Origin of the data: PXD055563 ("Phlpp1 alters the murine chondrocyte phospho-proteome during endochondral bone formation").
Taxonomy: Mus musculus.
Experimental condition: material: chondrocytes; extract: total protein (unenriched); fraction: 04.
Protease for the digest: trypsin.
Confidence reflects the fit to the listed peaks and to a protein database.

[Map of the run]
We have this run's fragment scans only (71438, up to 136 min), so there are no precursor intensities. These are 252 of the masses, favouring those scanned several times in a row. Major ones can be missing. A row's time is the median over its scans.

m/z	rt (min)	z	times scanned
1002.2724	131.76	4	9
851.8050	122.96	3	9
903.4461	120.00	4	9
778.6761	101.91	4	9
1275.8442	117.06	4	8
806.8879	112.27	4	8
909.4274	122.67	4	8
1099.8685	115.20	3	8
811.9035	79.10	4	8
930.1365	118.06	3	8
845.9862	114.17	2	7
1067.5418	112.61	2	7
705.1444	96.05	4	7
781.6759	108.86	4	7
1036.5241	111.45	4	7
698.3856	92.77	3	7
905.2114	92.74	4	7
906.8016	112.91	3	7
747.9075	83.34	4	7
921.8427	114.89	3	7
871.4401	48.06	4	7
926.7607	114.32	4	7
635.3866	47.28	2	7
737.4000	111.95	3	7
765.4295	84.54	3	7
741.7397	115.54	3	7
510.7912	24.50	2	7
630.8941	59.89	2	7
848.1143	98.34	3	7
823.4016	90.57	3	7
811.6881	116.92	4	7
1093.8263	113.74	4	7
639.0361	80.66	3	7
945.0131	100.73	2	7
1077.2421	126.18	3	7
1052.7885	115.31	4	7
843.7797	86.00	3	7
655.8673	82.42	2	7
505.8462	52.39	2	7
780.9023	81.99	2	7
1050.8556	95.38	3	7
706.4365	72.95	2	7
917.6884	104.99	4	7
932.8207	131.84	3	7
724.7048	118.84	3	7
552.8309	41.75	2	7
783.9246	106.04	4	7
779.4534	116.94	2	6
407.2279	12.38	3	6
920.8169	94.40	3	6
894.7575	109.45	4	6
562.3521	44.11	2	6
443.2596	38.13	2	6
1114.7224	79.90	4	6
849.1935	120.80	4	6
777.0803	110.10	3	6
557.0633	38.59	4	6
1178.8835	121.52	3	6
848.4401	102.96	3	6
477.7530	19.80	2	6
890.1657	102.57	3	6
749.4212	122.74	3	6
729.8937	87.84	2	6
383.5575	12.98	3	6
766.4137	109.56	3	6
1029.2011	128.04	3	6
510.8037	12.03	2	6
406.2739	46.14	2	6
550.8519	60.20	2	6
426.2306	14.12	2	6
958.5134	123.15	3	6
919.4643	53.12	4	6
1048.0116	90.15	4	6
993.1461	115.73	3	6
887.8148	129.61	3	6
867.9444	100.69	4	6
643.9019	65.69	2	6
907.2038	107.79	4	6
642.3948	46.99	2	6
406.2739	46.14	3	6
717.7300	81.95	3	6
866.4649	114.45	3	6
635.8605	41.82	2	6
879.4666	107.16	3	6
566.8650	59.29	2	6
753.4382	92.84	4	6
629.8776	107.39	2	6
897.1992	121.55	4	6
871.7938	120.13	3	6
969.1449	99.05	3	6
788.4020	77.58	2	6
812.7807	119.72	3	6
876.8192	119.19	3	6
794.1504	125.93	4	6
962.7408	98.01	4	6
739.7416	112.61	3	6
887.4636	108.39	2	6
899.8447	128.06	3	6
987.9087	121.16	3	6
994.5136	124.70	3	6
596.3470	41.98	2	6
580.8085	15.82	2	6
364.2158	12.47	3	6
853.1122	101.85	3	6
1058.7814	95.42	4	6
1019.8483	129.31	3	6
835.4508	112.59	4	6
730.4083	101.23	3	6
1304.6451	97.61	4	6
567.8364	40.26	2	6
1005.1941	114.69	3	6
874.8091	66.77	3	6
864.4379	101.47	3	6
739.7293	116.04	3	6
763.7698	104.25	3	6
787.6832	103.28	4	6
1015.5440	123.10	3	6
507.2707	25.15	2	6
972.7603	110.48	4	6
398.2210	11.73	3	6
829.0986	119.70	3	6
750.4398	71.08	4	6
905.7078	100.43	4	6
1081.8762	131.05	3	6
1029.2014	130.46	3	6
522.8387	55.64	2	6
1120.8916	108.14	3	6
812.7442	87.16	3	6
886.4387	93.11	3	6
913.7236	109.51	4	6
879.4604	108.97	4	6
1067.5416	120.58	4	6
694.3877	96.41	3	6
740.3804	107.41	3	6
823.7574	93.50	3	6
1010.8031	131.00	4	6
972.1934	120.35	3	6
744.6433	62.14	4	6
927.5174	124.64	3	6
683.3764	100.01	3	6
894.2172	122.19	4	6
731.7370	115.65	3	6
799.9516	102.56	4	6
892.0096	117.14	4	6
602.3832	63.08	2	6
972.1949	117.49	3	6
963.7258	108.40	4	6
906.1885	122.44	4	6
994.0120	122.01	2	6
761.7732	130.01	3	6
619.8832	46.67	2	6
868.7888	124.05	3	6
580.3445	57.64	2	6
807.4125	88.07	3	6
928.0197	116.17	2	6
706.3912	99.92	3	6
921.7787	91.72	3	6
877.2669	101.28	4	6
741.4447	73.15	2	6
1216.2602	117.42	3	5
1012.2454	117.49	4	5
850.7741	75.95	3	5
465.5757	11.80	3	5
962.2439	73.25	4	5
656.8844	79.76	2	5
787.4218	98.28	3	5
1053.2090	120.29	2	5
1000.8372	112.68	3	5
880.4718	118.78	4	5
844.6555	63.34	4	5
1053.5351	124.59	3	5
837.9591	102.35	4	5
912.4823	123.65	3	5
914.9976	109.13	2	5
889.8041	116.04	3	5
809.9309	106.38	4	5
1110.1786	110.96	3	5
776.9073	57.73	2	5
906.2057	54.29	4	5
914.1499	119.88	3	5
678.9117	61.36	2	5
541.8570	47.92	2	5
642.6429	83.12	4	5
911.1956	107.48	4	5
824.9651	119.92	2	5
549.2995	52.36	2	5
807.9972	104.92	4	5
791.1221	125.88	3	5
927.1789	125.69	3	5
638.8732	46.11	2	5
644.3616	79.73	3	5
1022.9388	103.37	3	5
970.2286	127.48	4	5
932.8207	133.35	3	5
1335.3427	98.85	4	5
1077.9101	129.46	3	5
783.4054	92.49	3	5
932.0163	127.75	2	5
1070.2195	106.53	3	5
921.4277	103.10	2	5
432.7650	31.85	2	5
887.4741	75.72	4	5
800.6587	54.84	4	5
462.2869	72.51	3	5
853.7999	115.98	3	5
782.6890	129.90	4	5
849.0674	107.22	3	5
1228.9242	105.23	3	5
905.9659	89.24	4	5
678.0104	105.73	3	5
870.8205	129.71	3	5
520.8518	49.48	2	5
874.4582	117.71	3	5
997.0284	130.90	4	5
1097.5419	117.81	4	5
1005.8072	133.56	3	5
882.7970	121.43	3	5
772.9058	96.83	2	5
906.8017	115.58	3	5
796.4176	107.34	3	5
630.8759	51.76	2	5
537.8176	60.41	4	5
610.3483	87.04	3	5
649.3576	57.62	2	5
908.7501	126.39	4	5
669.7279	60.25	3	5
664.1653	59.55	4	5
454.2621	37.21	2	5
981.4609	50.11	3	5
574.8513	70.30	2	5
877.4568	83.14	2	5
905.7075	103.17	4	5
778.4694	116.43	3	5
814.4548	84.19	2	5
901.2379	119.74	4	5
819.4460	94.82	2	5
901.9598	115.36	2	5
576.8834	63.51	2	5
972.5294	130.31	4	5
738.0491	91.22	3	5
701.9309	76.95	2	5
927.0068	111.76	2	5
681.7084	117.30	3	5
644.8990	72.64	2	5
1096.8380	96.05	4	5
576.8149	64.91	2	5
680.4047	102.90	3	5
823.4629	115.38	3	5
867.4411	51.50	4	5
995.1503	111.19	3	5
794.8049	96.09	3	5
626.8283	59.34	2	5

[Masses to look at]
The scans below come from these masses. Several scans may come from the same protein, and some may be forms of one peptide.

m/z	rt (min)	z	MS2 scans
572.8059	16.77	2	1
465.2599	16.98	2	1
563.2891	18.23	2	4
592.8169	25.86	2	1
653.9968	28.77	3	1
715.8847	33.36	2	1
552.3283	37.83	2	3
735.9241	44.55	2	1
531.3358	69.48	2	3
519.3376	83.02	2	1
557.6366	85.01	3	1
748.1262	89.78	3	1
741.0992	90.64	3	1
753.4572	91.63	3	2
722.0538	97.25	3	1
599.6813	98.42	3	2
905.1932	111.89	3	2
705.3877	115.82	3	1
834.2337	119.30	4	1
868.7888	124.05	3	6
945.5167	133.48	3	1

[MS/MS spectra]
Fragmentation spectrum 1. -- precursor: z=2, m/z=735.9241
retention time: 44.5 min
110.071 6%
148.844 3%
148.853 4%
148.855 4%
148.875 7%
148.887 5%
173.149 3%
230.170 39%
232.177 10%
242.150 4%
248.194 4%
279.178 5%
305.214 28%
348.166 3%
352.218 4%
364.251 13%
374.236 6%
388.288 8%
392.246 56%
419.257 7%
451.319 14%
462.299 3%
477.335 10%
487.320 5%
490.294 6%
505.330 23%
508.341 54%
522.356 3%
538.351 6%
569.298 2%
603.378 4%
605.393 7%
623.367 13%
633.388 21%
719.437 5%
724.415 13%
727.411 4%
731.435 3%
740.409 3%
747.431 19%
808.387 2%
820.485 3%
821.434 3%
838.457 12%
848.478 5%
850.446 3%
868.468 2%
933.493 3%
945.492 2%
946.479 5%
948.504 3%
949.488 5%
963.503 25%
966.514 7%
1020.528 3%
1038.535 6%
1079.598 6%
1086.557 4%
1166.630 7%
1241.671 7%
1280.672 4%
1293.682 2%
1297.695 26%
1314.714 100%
Explained peaks:
y1 451.319
y2 508.341
y3 623.367
y4 724.415
y5 838.457
y6 966.514
y7 1079.598
b1 392.246
b2 505.330
b3 633.388
b4 747.431
b5 848.478
b6 963.503
b7 1020.528
y5-NH3 821.434
y6-H2O 948.504
y6-NH3 949.488
b2-H2O 487.320
b6-H2O 945.492
b6-NH3 946.479
a1 364.251
a2 477.335
a3 605.393
a4 719.437
a5 820.485
prec-NH3 2+ 727.411
int. LQ 242.150
tag ion 305.214
Call: [TMTpro]-SLQNTDGK[TMTpro]
Probability: 0.99
Protein: BAG family molecular chaperone regulator 2 (Bag2, Q91YN9)

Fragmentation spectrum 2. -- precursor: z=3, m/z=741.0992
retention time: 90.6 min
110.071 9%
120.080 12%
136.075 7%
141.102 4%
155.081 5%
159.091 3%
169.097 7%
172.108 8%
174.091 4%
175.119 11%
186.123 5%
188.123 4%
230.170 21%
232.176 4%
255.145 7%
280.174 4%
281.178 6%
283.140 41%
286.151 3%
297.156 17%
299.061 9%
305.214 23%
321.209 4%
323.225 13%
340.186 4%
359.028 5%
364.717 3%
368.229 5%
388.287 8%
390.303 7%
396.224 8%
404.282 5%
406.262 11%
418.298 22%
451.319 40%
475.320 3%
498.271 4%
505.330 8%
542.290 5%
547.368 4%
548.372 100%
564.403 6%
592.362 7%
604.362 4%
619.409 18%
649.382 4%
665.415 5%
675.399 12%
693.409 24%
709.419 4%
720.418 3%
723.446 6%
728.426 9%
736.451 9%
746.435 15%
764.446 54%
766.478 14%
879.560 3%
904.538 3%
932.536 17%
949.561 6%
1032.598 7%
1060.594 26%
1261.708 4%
Explained peaks:
y1 451.319
y2 548.372
y3 619.409
y4 766.478
y5 879.560
b1 418.298
b2 505.330
b3 592.362
b4 693.409
b5 764.446
b7 932.536
b8 1060.594
b4-H2O 675.399
b5-H2O 746.435
a1 390.303
a4 665.415
a5 736.451
a7 904.538
a8 1032.598
int. AP-CO 141.102
int. PG 155.081
int. AP 169.097
int. QPG 283.140
int. PAQ 297.156
int. PGQL 396.224
Imm-F 120.080
tag ion 305.214
Call: [TMTpro]-LSSTAPAQPGQLFAPK[TMTpro]
Probability: 0.99
Protein: Myotubularin-related protein 5 (Sbf1, Q6ZPE2)

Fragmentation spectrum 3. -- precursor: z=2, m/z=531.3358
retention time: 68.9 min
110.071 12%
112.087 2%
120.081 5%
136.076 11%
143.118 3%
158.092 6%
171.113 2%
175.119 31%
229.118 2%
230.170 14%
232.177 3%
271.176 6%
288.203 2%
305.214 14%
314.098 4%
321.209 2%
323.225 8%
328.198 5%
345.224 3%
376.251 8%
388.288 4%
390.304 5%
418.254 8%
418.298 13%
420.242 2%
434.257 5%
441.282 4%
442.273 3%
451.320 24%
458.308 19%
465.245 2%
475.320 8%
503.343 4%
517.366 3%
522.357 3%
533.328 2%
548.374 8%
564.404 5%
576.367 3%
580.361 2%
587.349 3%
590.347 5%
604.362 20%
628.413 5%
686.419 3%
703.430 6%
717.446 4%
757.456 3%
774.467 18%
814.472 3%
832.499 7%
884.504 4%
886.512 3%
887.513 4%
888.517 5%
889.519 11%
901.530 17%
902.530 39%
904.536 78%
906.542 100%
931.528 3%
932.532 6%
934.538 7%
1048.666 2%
Explained peaks:
y1 175.119
y2 288.203
y3 345.224
y4 458.308
y5 587.349
y6 686.419
b1 376.251
b2 475.320
b3 604.362
b4 717.446
b5 774.467
y1-NH3 158.092
y2-NH3 271.176
y3-NH3 328.198
y4-NH3 441.282
a3 576.367
Imm-R-NH3 112.087
tag ion 305.214
Call: [TMTpro]-AVEIGLR
Probability: 0.90
Could also be: [TMTpro]-AVELGIR, probability 0.05
The I/L forms fit the peaks equally well.
Protein: Iron-responsive element-binding protein 2 (Ireb2, Q811J3) (or a close relative)

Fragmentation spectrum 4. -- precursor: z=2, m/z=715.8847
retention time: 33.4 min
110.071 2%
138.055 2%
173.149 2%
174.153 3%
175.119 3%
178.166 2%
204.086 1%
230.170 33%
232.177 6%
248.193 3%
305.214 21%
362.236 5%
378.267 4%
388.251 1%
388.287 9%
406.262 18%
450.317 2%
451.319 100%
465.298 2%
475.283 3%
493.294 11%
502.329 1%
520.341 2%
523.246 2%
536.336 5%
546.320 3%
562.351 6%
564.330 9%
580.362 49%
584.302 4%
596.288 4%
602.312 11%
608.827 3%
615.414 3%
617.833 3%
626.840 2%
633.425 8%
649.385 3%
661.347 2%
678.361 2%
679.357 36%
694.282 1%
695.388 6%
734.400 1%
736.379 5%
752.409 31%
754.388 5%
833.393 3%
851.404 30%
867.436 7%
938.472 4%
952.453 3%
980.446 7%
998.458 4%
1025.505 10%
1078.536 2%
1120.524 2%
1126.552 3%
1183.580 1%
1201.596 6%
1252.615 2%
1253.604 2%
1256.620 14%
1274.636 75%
Explained peaks:
y1 451.319
y2 580.362
y3 695.388
y4 752.409
y5 867.436
y6 938.472
y7 1025.505
b1 406.262
b2 493.294
b3 564.330
b4 679.357
b5 736.379
b6 851.404
b7 980.446
y2-H2O 562.351
y3-NH3 678.361
y4-H2O 734.400
b2-H2O 475.283
b3-H2O 546.320
b4-H2O 661.347
b6-H2O 833.393
a1 378.267
a2 465.298
a3 536.336
a7 952.453
tag ion 305.214
Call: [TMTpro]-TSADGN[Deamidated]EK[TMTpro]
Probability: 0.99
Protein: 14-3-3 protein gamma (Ywhag, P61982)

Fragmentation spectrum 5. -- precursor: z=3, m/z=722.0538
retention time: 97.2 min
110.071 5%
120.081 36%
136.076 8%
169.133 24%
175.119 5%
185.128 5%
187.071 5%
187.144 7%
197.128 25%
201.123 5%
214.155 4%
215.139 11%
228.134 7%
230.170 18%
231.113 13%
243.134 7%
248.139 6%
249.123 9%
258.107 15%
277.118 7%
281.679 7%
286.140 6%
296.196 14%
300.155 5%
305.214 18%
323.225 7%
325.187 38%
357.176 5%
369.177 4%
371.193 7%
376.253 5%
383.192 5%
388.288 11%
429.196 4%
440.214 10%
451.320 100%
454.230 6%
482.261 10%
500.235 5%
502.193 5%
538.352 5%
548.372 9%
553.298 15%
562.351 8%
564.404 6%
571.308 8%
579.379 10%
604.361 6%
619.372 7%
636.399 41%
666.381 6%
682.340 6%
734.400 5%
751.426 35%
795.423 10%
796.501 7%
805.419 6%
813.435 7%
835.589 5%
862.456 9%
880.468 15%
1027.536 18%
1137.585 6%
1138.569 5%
Explained peaks:
y1 451.320
y2 579.379
y3 636.399
y4 751.426
y5 880.468
y6 1027.536
b2 215.139
b6 571.308
b8 813.435
y2-NH3 562.351
y2-NH3 2+ 281.679
y3-NH3 619.372
y4-NH3 734.400
y5-H2O 862.456
y7-H2O 1137.585
y7-NH3 1138.569
b2-H2O 197.128
b3-H2O 296.196
b5-H2O 482.261
b6-H2O 553.298
b7-H2O 666.381
b8-H2O 795.423
a2 187.144
int. AL 185.128
int. AD 187.071
int. TV 201.123
int. VQ 228.134
int. LE 243.134
int. FE-CO 249.123
int. ADA 258.107
int. FE 277.118
int. VAD 286.140
int. DAL 300.155
int. PVQ 325.187
int. VADA 357.176
int. ADAL 371.193
int. DALE 429.196
int. EPVQ 454.230
Imm-F 120.081
tag ion 305.214
Call: LTVADALEPVQFEDGQK[TMTpro]
Probability: 0.99
Protein: cAMP-dependent protein kinase type I-alpha regulatory subunit (Prkar1a, Q9DBC7)

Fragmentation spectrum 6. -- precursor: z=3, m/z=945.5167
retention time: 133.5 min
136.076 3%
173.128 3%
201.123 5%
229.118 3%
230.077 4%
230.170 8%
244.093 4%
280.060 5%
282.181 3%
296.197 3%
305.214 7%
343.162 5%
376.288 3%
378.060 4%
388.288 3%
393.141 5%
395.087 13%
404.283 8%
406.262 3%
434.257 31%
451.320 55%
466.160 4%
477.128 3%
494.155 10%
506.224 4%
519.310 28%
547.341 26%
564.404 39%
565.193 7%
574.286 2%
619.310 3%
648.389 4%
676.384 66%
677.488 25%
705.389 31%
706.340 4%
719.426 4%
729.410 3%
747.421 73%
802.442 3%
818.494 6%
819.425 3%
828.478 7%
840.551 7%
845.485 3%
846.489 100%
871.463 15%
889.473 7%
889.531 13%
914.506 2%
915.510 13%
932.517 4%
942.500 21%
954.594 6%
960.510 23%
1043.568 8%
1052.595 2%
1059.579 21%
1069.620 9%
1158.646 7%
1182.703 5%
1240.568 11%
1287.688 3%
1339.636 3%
Explained peaks:
y1 451.320
y2 564.404
y3 677.488
y4 840.551
y5 954.594
y6 1069.620
y7 1182.703
b1 434.257
b2 547.341
b3 676.384
b4 747.421
b5 846.489
b8 1240.568
b9 1339.636
y6-NH3 1052.595
b4-H2O 729.410
b5-H2O 828.478
a1 406.262
a4 719.426
a5 818.494
int. LS-CO 173.128
int. LS 201.123
int. LD 229.118
int. DN 230.077
int. QD 244.093
int. C[Trioxidation]Q 280.060
int. QDV 343.162
int. DNY 393.141
int. C[Trioxidation]QD 395.087
int. VC[Trioxidation]QD 494.155
int. LDNY 506.224
Imm-Y 136.076
tag ion 305.214
Call: [TMTpro]-ELEAVC[Trioxidation]QDVLSLLDNYLIK[TMTpro]
Probability: 0.85
Protein: 14-3-3 protein gamma (Ywhag, P61982)

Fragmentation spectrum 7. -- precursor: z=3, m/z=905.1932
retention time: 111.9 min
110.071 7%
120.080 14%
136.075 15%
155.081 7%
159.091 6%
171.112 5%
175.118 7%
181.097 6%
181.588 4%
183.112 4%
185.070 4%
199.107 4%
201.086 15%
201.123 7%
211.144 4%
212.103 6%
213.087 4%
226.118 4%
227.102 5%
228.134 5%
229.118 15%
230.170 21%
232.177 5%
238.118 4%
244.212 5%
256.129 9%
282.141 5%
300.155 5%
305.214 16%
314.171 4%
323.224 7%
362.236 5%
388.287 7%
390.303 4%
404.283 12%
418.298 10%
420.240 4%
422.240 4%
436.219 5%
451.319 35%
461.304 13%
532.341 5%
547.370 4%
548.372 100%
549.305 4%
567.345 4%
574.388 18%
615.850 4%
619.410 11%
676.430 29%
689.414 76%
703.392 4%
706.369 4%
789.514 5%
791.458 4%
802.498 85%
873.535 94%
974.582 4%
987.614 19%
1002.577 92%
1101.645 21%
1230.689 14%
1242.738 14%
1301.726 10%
Explained peaks:
y1 451.319
y2 548.372
y3 619.410
y4 676.430
y5 789.514
y7 987.614
y10 1242.738
b1 362.236
b2 461.304
b3 574.388
b4 689.414
b5 802.498
b6 873.535
b7 1002.577
b8 1101.645
b9 1230.689
b10 1301.726
a7 974.582
int. PG 155.081
int. AV 171.112
int. TP-H2O 181.097
int. TP 199.107
int. AE 201.086
int. ID-CO 201.123
int. APG 226.118
int. ID 229.118
int. PGT-H2O 238.118
int. PGT 256.129
int. DLA 300.155
int. LAE 314.171
tag ion 305.214
Call: [TMTpro]-GVIDLAEVEAVAPGTPTIGAPK[TMTpro]
Probability: 0.99
Protein: Myotubularin-related protein 5 (Sbf1, Q6ZPE2)

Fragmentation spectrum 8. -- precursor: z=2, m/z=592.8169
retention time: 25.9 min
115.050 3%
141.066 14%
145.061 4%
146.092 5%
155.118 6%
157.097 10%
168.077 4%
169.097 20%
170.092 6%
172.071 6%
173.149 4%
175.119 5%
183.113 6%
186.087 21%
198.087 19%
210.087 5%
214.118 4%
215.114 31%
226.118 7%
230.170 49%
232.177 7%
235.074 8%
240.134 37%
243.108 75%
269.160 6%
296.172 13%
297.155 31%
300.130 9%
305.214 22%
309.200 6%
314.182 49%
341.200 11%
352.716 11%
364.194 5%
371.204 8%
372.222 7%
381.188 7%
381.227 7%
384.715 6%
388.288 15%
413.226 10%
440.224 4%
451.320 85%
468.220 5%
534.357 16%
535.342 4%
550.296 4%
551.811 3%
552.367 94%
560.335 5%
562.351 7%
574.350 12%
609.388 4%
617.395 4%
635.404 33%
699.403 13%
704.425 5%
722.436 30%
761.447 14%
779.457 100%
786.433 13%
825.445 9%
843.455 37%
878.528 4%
Explained peaks:
y1 451.320
y2 552.367
y3 699.403
y4 786.433
y5 843.455
b2 115.050
b3 186.087
b4 243.108
y2-H2O 534.357
y2-NH3 535.342
y3-CH4SO 635.404
y4-CH4SO 722.436
y5-CH4SO 779.457
y5-H2O 825.445
y5-H2O 2+ 413.226
y6-CH4SO 878.528
b3-H2O 168.077
b6-H2O 381.188
b7-H2O 468.220
a4 215.114
int. GVG 214.118
tag ion 305.214
Call: GGAGVGSM[Oxidation]TK[TMTpro]
Probability: 0.99
Protein: Small ribosomal subunit protein eS19 (Rps19, Q9CZX8)

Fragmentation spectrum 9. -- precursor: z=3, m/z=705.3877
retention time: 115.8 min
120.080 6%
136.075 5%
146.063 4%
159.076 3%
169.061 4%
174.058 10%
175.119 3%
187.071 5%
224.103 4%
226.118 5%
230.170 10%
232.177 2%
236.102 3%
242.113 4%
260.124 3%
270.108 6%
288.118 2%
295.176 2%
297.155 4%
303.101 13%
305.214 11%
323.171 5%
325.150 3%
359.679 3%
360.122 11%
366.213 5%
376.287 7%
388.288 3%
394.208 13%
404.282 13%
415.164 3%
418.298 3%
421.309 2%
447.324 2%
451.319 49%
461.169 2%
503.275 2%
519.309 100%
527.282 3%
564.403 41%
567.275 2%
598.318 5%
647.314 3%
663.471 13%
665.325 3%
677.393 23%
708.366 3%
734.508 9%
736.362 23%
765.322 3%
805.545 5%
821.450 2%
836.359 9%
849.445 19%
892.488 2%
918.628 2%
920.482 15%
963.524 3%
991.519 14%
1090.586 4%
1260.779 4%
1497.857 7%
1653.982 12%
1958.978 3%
Explained peaks:
y1 451.319
y2 564.403
y3 663.471
y4 734.508
y5 805.545
y6 918.628
y10 1260.779
y15 1653.982
b1 174.058
b2 303.101
b3 360.122
b4 461.169
b8-H2O 765.322
b9-H2O 836.359
a1 146.063
int. PGA 226.118
int. EGT-H2O 270.108
int. EGT 288.118
int. PGAA 297.155
int. PPGA 323.171
int. PPGAA 394.208
int. PSSALA 527.282
tag ion 305.214
Call: [Acetyl]-MEGTPPGAAPSSALAAVLK[TMTpro]
Probability: 0.99
Protein: Deoxyhypusine synthase (Dhps, Q3TXU5)

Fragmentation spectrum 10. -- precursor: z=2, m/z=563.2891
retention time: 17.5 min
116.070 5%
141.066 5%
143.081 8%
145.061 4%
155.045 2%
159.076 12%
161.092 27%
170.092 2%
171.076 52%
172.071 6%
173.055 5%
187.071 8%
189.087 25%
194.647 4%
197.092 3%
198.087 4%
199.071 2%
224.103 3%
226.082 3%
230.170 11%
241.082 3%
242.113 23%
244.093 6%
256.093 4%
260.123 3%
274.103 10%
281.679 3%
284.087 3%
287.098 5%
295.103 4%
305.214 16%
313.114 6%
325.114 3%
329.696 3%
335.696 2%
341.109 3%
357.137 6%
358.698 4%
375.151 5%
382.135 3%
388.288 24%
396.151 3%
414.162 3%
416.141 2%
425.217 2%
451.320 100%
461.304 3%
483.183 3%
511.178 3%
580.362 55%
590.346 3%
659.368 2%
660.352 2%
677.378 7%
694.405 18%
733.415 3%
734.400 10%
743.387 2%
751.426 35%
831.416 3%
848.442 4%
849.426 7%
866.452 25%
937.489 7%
Explained peaks:
y1 451.320
y2 580.362
y3 694.405
y4 751.426
y5 866.452
y6 937.489
b2 189.087
b3 260.123
b4 375.151
y3-NH3 677.378
y4-H2O 733.415
y4-NH3 734.400
y5-H2O 848.442
y5-NH3 849.426
y5-NH3 2+ 425.217
b2-H2O 171.076
b3-H2O 242.113
b4-H2O 357.137
b5-H2O 414.162
a2 161.092
int. SA-H2O 141.066
int. DG-CO 145.061
int. SA 159.076
int. GN 172.071
int. DG 173.055
int. AD 187.071
int. NE-H2O 226.082
int. NE 244.093
int. SAD-H2O 256.093
int. SAD 274.103
int. DGN 287.098
int. DGNE 416.141
tag ion 305.214
Call: TSADGNEK[TMTpro]
Probability: 0.99
Protein: 14-3-3 protein gamma (Ywhag, P61982)

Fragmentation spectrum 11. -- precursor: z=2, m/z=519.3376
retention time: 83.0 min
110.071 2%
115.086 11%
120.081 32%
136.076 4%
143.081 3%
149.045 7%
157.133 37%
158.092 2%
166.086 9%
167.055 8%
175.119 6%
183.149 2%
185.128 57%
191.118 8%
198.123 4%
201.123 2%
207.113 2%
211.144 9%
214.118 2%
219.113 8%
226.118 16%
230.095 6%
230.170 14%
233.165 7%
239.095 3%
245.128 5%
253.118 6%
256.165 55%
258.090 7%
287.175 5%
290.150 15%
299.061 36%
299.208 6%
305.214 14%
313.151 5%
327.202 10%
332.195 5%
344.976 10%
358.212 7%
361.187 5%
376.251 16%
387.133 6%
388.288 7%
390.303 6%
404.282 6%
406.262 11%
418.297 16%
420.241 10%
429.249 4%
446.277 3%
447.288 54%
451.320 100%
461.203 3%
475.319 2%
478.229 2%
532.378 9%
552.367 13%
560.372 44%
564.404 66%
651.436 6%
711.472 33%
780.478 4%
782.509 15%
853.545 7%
Explained peaks:
y1 451.320
y2 564.404
y3 711.472
y4 782.509
y5 853.545
b2 185.128
b3 256.165
b4 327.202
a2 157.133
a4 299.208
int. AA-CO 115.086
int. AA 143.081
int. AF-CO 191.118
int. AF 219.113
int. AAF 290.150
int. AFL 332.195
Imm-F 120.081
tag ion 305.214
Call: ALAAFLK[TMTpro]
Probability: 0.95
Protein: Small ribosomal subunit protein eS19 (Rps19, Q9CZX8)

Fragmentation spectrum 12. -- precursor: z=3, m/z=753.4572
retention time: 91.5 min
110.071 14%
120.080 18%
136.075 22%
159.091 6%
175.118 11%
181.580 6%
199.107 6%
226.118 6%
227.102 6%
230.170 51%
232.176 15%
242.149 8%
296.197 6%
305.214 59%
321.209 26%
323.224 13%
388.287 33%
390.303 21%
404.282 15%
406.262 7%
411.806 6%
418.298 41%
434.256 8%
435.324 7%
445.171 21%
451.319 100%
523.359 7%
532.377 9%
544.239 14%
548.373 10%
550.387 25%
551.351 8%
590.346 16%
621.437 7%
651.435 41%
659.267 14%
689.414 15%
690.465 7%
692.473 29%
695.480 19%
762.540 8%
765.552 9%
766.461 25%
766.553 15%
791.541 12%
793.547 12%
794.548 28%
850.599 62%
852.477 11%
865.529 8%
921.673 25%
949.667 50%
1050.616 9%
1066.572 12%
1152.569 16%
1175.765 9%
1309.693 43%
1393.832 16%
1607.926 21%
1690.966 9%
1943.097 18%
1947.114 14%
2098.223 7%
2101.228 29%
Explained peaks:
y1 451.319
y2 550.387
y3 651.435
y4 766.461
y5 865.529
y8 1309.693
b1 418.298
b2 850.599
b3 949.667
b5 1175.765
b6 1393.832
b8 1607.926
y2-H2O 532.377
y6-NH3 1066.572
b9-H2O 1690.966
a1 390.303
a3 921.673
int. PE-CO 199.107
int. PE 227.102
int. PEW[Dioxidation] 445.171
int. VPEW[Dioxidation] 544.239
int. PEW[Dioxidation]VD 659.267
Imm-W 159.091
tag ion 305.214
Call: [TMTpro]-LK[TMTpro]VPEW[Dioxidation]VDTVK[TMTpro]
Probability: 0.90
Protein: Small ribosomal subunit protein eS19 (Rps19, Q9CZX8)

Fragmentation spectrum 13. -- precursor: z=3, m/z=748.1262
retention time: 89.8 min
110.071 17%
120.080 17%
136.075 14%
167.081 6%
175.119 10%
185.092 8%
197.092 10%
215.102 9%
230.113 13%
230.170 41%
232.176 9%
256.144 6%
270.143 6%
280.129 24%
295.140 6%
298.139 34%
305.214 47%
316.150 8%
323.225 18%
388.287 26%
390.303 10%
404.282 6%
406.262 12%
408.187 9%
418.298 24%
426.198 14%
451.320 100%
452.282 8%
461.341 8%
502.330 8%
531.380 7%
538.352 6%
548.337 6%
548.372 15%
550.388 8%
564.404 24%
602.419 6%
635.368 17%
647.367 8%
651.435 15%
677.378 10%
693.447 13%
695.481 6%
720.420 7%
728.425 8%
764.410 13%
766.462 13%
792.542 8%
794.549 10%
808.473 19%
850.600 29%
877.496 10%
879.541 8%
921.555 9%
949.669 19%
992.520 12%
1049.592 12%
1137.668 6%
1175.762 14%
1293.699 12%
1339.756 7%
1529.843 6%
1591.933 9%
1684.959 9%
Against scan 12, this peptide measures about 15.99 Da lighter. Recurring here: that scan's b1, b2, b3, b5, y1, y2, y3 and y4. Moved by the same mass: that scan's b8 to 1591.933, y8 to 1293.699.
Explained peaks:
y1 451.320
y2 550.388
y3 651.435
y4 766.462
y8 1293.699
b1 418.298
b2 850.600
b3 949.669
b5 1175.762
b8 1591.933
y6-H2O 1049.592
a1 390.303
int. VDT-H2O 298.139
int. VDT 316.150
tag ion 305.214
Call: [TMTpro]-LK[TMTpro]VPEW[Oxidation]VDTVK[TMTpro]
Probability: 0.70
Protein: Small ribosomal subunit protein eS19 (Rps19, Q9CZX8), if the peptide is right

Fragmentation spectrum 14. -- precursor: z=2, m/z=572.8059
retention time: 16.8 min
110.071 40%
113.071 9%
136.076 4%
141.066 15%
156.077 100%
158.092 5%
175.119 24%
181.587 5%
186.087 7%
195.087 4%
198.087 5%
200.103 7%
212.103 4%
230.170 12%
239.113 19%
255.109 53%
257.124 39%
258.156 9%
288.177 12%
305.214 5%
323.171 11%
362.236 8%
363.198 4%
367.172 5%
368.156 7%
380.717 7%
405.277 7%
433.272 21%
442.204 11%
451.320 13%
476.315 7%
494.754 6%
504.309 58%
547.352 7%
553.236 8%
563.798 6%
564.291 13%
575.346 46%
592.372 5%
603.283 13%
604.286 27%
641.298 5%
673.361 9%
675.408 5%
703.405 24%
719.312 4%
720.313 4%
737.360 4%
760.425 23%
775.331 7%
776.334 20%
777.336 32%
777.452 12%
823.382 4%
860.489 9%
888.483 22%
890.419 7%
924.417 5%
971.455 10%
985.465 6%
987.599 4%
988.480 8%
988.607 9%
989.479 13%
Explained peaks:
y1 156.077
y2 257.124
y4 442.204
y6 641.298
b1 362.236
b2 433.272
b3 504.309
b4 575.346
b5 703.405
b6 760.425
b7 888.483
y2-H2O 239.113
y3-H2O 367.172
y3-NH3 368.156
y5-NH3 553.236
a2 405.277
a3 476.315
a4 547.352
a5 675.408
a7 860.489
prec-H2O 2+ 563.798
prec-NH3 2+ 564.291
int. QG-CO 158.092
int. QG 186.087
int. AQ 200.103
Imm-H 110.071
tag ion 305.214
Call: [TMTpro]-GAAAQGQTH
Probability: 0.99
Protein: Phosphatidylinositol 4-kinase type 2-alpha (Pi4k2a, Q2TBE6)

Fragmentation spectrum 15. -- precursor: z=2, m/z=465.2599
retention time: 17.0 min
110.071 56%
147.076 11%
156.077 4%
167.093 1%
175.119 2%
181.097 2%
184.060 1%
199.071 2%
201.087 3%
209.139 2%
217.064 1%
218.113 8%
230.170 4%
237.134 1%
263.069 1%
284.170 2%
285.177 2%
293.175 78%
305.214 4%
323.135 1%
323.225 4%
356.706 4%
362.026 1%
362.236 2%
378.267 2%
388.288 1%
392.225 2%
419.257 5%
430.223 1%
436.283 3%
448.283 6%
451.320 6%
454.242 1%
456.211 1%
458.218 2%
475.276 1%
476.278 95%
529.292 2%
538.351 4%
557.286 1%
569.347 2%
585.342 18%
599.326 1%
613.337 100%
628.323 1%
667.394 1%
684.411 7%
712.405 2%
Explained peaks:
y1 147.076
y2 218.113
y4 454.242
b1 362.236
b2 419.257
b3 476.278
b4 613.337
b5 712.405
b5 2+ 356.706
b6 2+ 392.225
y2-NH3 201.087
a3 448.283
a4 585.342
a5 684.411
int. HV-CO 209.139
int. HV 237.134
Imm-H 110.071
tag ion 305.214
Call: [TMTpro]-GGGHVAQ
Probability: 0.95
Protein: Small ribosomal subunit protein uS9 (Rps16, P14131)

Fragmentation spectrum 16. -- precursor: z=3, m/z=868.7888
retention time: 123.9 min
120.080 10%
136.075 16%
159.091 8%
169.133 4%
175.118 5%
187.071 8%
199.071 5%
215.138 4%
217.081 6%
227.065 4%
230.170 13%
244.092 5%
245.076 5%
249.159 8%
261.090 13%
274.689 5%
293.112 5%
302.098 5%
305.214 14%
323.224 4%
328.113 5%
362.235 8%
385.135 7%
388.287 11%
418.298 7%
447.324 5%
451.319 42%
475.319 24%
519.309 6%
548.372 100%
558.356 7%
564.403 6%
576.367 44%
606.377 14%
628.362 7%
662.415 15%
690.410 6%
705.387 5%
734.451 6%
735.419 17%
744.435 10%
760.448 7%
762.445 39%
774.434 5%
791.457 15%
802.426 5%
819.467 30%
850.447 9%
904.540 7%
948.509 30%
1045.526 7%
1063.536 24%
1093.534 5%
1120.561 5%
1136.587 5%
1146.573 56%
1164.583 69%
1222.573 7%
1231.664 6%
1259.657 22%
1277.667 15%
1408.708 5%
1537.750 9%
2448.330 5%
Explained peaks:
y1 451.319
y2 548.372
y2 2+ 274.689
y3 662.415
y4 791.457
y5 904.540
b1 362.235
b2 475.319
b3 576.367
b4 762.445
b5 819.467
b6 948.509
b7 1063.536
b8 1164.583
b9 1277.667
b10 1408.708
b11 1537.750
y4-NH3 774.434
b3-H2O 558.356
b4-H2O 744.435
b7-H2O 1045.526
b8-H2O 1146.573
b9-H2O 1259.657
a2 447.324
a4 734.451
a8 1136.587
int. GE 187.071
int. DT-H2O 199.071
int. IT 215.138
int. DT 217.081
int. ED-H2O 227.065
int. EN 244.092
int. ED 245.076
int. ME 261.090
int. EY 293.112
int. GED 302.098
Imm-Y 136.075
Imm-W 159.091
tag ion 305.214
Call: [TMTpro]-GITWGEDTLMEYLENPK[TMTpro]
Probability: 0.99
Protein: Cytochrome c, somatic (Cycs, P62897)

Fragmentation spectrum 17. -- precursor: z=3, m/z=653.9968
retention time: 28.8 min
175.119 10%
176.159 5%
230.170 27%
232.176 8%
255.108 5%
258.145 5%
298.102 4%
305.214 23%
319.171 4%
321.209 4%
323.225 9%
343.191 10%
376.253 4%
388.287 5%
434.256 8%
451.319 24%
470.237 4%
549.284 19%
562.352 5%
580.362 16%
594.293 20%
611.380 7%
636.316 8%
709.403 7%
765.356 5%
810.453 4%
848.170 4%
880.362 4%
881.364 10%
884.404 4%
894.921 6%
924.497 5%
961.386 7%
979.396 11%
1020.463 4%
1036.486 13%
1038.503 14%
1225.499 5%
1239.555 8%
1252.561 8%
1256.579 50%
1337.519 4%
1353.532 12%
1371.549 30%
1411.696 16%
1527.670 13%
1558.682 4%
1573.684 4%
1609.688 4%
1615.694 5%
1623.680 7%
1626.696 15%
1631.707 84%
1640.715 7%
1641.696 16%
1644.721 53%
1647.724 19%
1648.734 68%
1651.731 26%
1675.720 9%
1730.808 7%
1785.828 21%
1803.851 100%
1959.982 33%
Explained peaks:
y1 451.319
y2 580.362
y3 709.403
y4 810.453
y5 924.497
y9 1411.696
b1 434.256
b2 549.284
b3 636.316
b4 765.356
b6 1036.486
y2-H2O 562.352
prec 1959.982
tag ion 305.214
Call: [TMTpro]-EDSERDNTEEK[TMTpro]
Probability: 0.90
Protein: WW domain-binding protein 11 (Wbp11, Q923D5)

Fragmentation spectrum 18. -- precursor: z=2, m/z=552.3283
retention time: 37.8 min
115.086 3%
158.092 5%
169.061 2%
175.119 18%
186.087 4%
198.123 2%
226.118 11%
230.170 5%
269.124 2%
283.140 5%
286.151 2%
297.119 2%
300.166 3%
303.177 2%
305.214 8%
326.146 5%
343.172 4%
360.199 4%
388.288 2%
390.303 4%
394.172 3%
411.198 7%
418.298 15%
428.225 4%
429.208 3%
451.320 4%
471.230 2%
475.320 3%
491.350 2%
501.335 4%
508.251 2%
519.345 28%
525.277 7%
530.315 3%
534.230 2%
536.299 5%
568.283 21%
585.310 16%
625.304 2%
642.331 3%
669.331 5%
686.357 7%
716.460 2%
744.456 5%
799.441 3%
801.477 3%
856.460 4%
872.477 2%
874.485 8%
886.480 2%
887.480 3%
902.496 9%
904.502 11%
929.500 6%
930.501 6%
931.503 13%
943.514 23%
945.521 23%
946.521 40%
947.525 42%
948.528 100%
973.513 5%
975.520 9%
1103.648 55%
Explained peaks:
y1 175.119
y2 303.177
y3 360.199
y5 585.310
y6 686.357
b1 418.298
b2 519.345
b4 744.456
b5 801.477
y1-NH3 158.092
y2-NH3 286.151
y3-NH3 343.172
y4-NH3 471.230
y5-NH3 568.283
y6-NH3 669.331
b2-H2O 501.335
a1 390.303
a2 491.350
a4 716.460
prec 1103.648
int. PQG 283.140
int. PQGQ 411.198
tag ion 305.214
Call: [TMTpro]-LTPQGQR
Probability: 0.99
Protein: Small ribosomal subunit protein eS19 (Rps19, Q9CZX8)

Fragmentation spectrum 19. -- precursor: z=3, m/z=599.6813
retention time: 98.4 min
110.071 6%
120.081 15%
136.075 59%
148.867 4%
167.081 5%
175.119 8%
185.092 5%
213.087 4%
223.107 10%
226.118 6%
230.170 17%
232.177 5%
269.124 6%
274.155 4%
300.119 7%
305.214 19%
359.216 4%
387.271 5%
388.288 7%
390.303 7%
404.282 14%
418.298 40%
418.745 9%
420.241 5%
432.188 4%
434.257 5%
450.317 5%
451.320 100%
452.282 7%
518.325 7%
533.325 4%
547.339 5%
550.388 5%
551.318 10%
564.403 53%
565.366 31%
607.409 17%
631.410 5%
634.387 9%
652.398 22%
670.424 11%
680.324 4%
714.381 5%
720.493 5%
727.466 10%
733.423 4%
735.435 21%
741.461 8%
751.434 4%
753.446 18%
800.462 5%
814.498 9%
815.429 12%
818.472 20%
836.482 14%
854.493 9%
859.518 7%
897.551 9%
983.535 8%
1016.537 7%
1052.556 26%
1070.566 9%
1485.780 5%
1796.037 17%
Explained peaks:
y1 451.320
y2 564.403
y3 727.466
y4 814.498
b1 418.298
b2 565.366
b3 652.398
b4 753.446
b5 854.493
b6 983.535
b7 1070.566
b3-H2O 634.387
b4-H2O 735.435
b5-H2O 836.482
b7-H2O 1052.556
a1 390.303
Imm-F 120.081
Imm-Y 136.075
tag ion 305.214
Call: [TMTpro]-IFSTTESYLK[TMTpro]
Probability: 0.99
Protein: Nuclear cap-binding protein subunit 1 (Ncbp1, Q3UYV9)

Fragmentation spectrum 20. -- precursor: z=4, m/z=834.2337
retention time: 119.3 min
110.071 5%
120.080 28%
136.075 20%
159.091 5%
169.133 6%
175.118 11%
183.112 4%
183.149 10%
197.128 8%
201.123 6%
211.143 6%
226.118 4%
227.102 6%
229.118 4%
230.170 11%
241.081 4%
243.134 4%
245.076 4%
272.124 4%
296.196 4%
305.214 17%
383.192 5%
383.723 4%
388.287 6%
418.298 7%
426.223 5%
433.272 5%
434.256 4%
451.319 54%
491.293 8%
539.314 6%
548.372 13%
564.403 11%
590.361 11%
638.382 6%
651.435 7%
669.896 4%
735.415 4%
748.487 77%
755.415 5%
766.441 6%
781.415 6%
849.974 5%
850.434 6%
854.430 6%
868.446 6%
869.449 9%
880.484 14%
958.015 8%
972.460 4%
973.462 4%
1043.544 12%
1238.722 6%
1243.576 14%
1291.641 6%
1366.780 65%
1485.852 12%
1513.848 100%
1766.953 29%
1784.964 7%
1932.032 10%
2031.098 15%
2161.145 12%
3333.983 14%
Explained peaks:
y1 451.319
y2 564.403
y3 651.435
y4 748.487
b3 2+ 491.293
b6 1238.722
b7 1366.780
b8 1513.848
b11 1784.964
b12 1932.032
b13 2031.098
b11-H2O 1766.953
b12-NH3 2+ 958.015
a8 1485.852
int. VT-H2O 183.112
int. IP-CO 183.149
int. VT 201.123
int. IP 211.143
int. VE 229.118
int. EI 243.134
int. ED 245.076
int. PSS 272.124
Imm-F 120.080
tag ion 305.214
Call: [TMTpro]-K[TMTpro]EDVTGQFPSSFVEIVTIPSLK[TMTpro]
Probability: 0.95
Protein: Dynamin-binding protein (Dnmbp, Q6TXD4)

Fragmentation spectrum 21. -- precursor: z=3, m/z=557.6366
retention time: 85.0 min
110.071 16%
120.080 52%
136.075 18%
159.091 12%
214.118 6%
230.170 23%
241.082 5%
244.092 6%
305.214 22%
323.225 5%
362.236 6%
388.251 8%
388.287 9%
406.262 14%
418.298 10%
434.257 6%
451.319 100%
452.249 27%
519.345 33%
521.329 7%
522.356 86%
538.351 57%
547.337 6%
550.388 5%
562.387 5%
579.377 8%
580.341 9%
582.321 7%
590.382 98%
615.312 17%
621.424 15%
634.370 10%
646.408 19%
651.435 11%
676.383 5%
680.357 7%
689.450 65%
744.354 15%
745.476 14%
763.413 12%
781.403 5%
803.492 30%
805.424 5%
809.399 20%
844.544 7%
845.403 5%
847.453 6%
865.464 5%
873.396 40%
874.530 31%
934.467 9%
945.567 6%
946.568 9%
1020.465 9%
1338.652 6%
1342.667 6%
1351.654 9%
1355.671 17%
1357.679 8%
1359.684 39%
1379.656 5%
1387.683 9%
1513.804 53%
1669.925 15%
Explained peaks:
y1 451.319
y2 538.351
y3 651.435
b1 452.249
b2 615.312
b3 744.354
b4 873.396
b5 1020.465
y2-NH3 521.329
b3-CH4SO 680.357
b4-CH4SO 809.399
a4 845.403
Imm-F 120.080
Imm-Y 136.075
tag ion 305.214
Call: [TMTpro]-M[Oxidation]YEEFLSK[TMTpro]
Probability: 0.99
Protein: cAMP-dependent protein kinase type I-alpha regulatory subunit (Prkar1a, Q9DBC7) (or a close relative)

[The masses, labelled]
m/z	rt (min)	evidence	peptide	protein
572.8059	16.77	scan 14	[TMTpro]-GAAAQGQTH	Pi4k2a
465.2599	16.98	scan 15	[TMTpro]-GGGHVAQ	Rps16
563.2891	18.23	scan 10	TSADGNEK[TMTpro]	Ywhag
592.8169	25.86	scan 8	GGAGVGSM[Oxidation]TK[TMTpro]	Rps19
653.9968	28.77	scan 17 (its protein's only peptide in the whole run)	[TMTpro]-EDSERDNTEEK[TMTpro]	Wbp11 (rests on one peptide)
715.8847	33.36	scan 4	[TMTpro]-TSADGN[Deamidated]EK[TMTpro]	Ywhag
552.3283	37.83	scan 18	[TMTpro]-LTPQGQR	Rps19
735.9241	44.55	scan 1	[TMTpro]-SLQNTDGK[TMTpro]	Bag2
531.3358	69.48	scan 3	[TMTpro]-AVEIGLR	Ireb2 (or a close relative)
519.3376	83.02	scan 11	ALAAFLK[TMTpro]	Rps19
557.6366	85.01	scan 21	[TMTpro]-M[Oxidation]YEEFLSK[TMTpro]	Prkar1a (or a close relative)
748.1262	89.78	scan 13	[TMTpro]-LK[TMTpro]VPEW[Oxidation]VDTVK[TMTpro] (uncertain)	Rps19, if the peptide is right
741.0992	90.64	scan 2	[TMTpro]-LSSTAPAQPGQLFAPK[TMTpro]	Sbf1
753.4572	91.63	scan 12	[TMTpro]-LK[TMTpro]VPEW[Dioxidation]VDTVK[TMTpro]	Rps19
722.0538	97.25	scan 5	LTVADALEPVQFEDGQK[TMTpro]	Prkar1a
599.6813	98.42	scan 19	[TMTpro]-IFSTTESYLK[TMTpro]	Ncbp1
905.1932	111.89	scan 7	[TMTpro]-GVIDLAEVEAVAPGTPTIGAPK[TMTpro]	Sbf1
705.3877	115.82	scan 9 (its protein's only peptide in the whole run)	[Acetyl]-MEGTPPGAAPSSALAAVLK[TMTpro]	Dhps (rests on one peptide)
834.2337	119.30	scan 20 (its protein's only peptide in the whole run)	[TMTpro]-K[TMTpro]EDVTGQFPSSFVEIVTIPSLK[TMTpro]	Dnmbp (rests on one peptide)
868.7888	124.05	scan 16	[TMTpro]-GITWGEDTLMEYLENPK[TMTpro]	Cycs
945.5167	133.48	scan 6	[TMTpro]-ELEAVC[Trioxidation]QDVLSLLDNYLIK[TMTpro]	Ywhag

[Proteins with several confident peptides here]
- Scans 2 and 7: 2 peptides of Myotubularin-related protein 5 (Sbf1, Q6ZPE2). These scans cover residues 116-131 and 1805-1826 of its 1867 residues.
- Scans 4, 6 and 10: 2 peptides of 14-3-3 protein gamma (Ywhag, P61982). These scans cover residues 70-77 and 92-110 of its 247 residues.
- Scans 5 and 21: 2 peptides of cAMP-dependent protein kinase type I-alpha regulatory subunit (Prkar1a, Q9DBC7). These scans cover residues 245-252 and 265-281 of its 381 residues. 1 of the peptides could also come from a close relative.
- Scans 8, 11, 12 and 18: 4 peptides of Small ribosomal subunit protein eS19 (Rps19, Q9CZX8). These scans cover residues 17-23, 28-38, 68-77 and 123-129 of its 145 residues. Scan 13 may belong here too.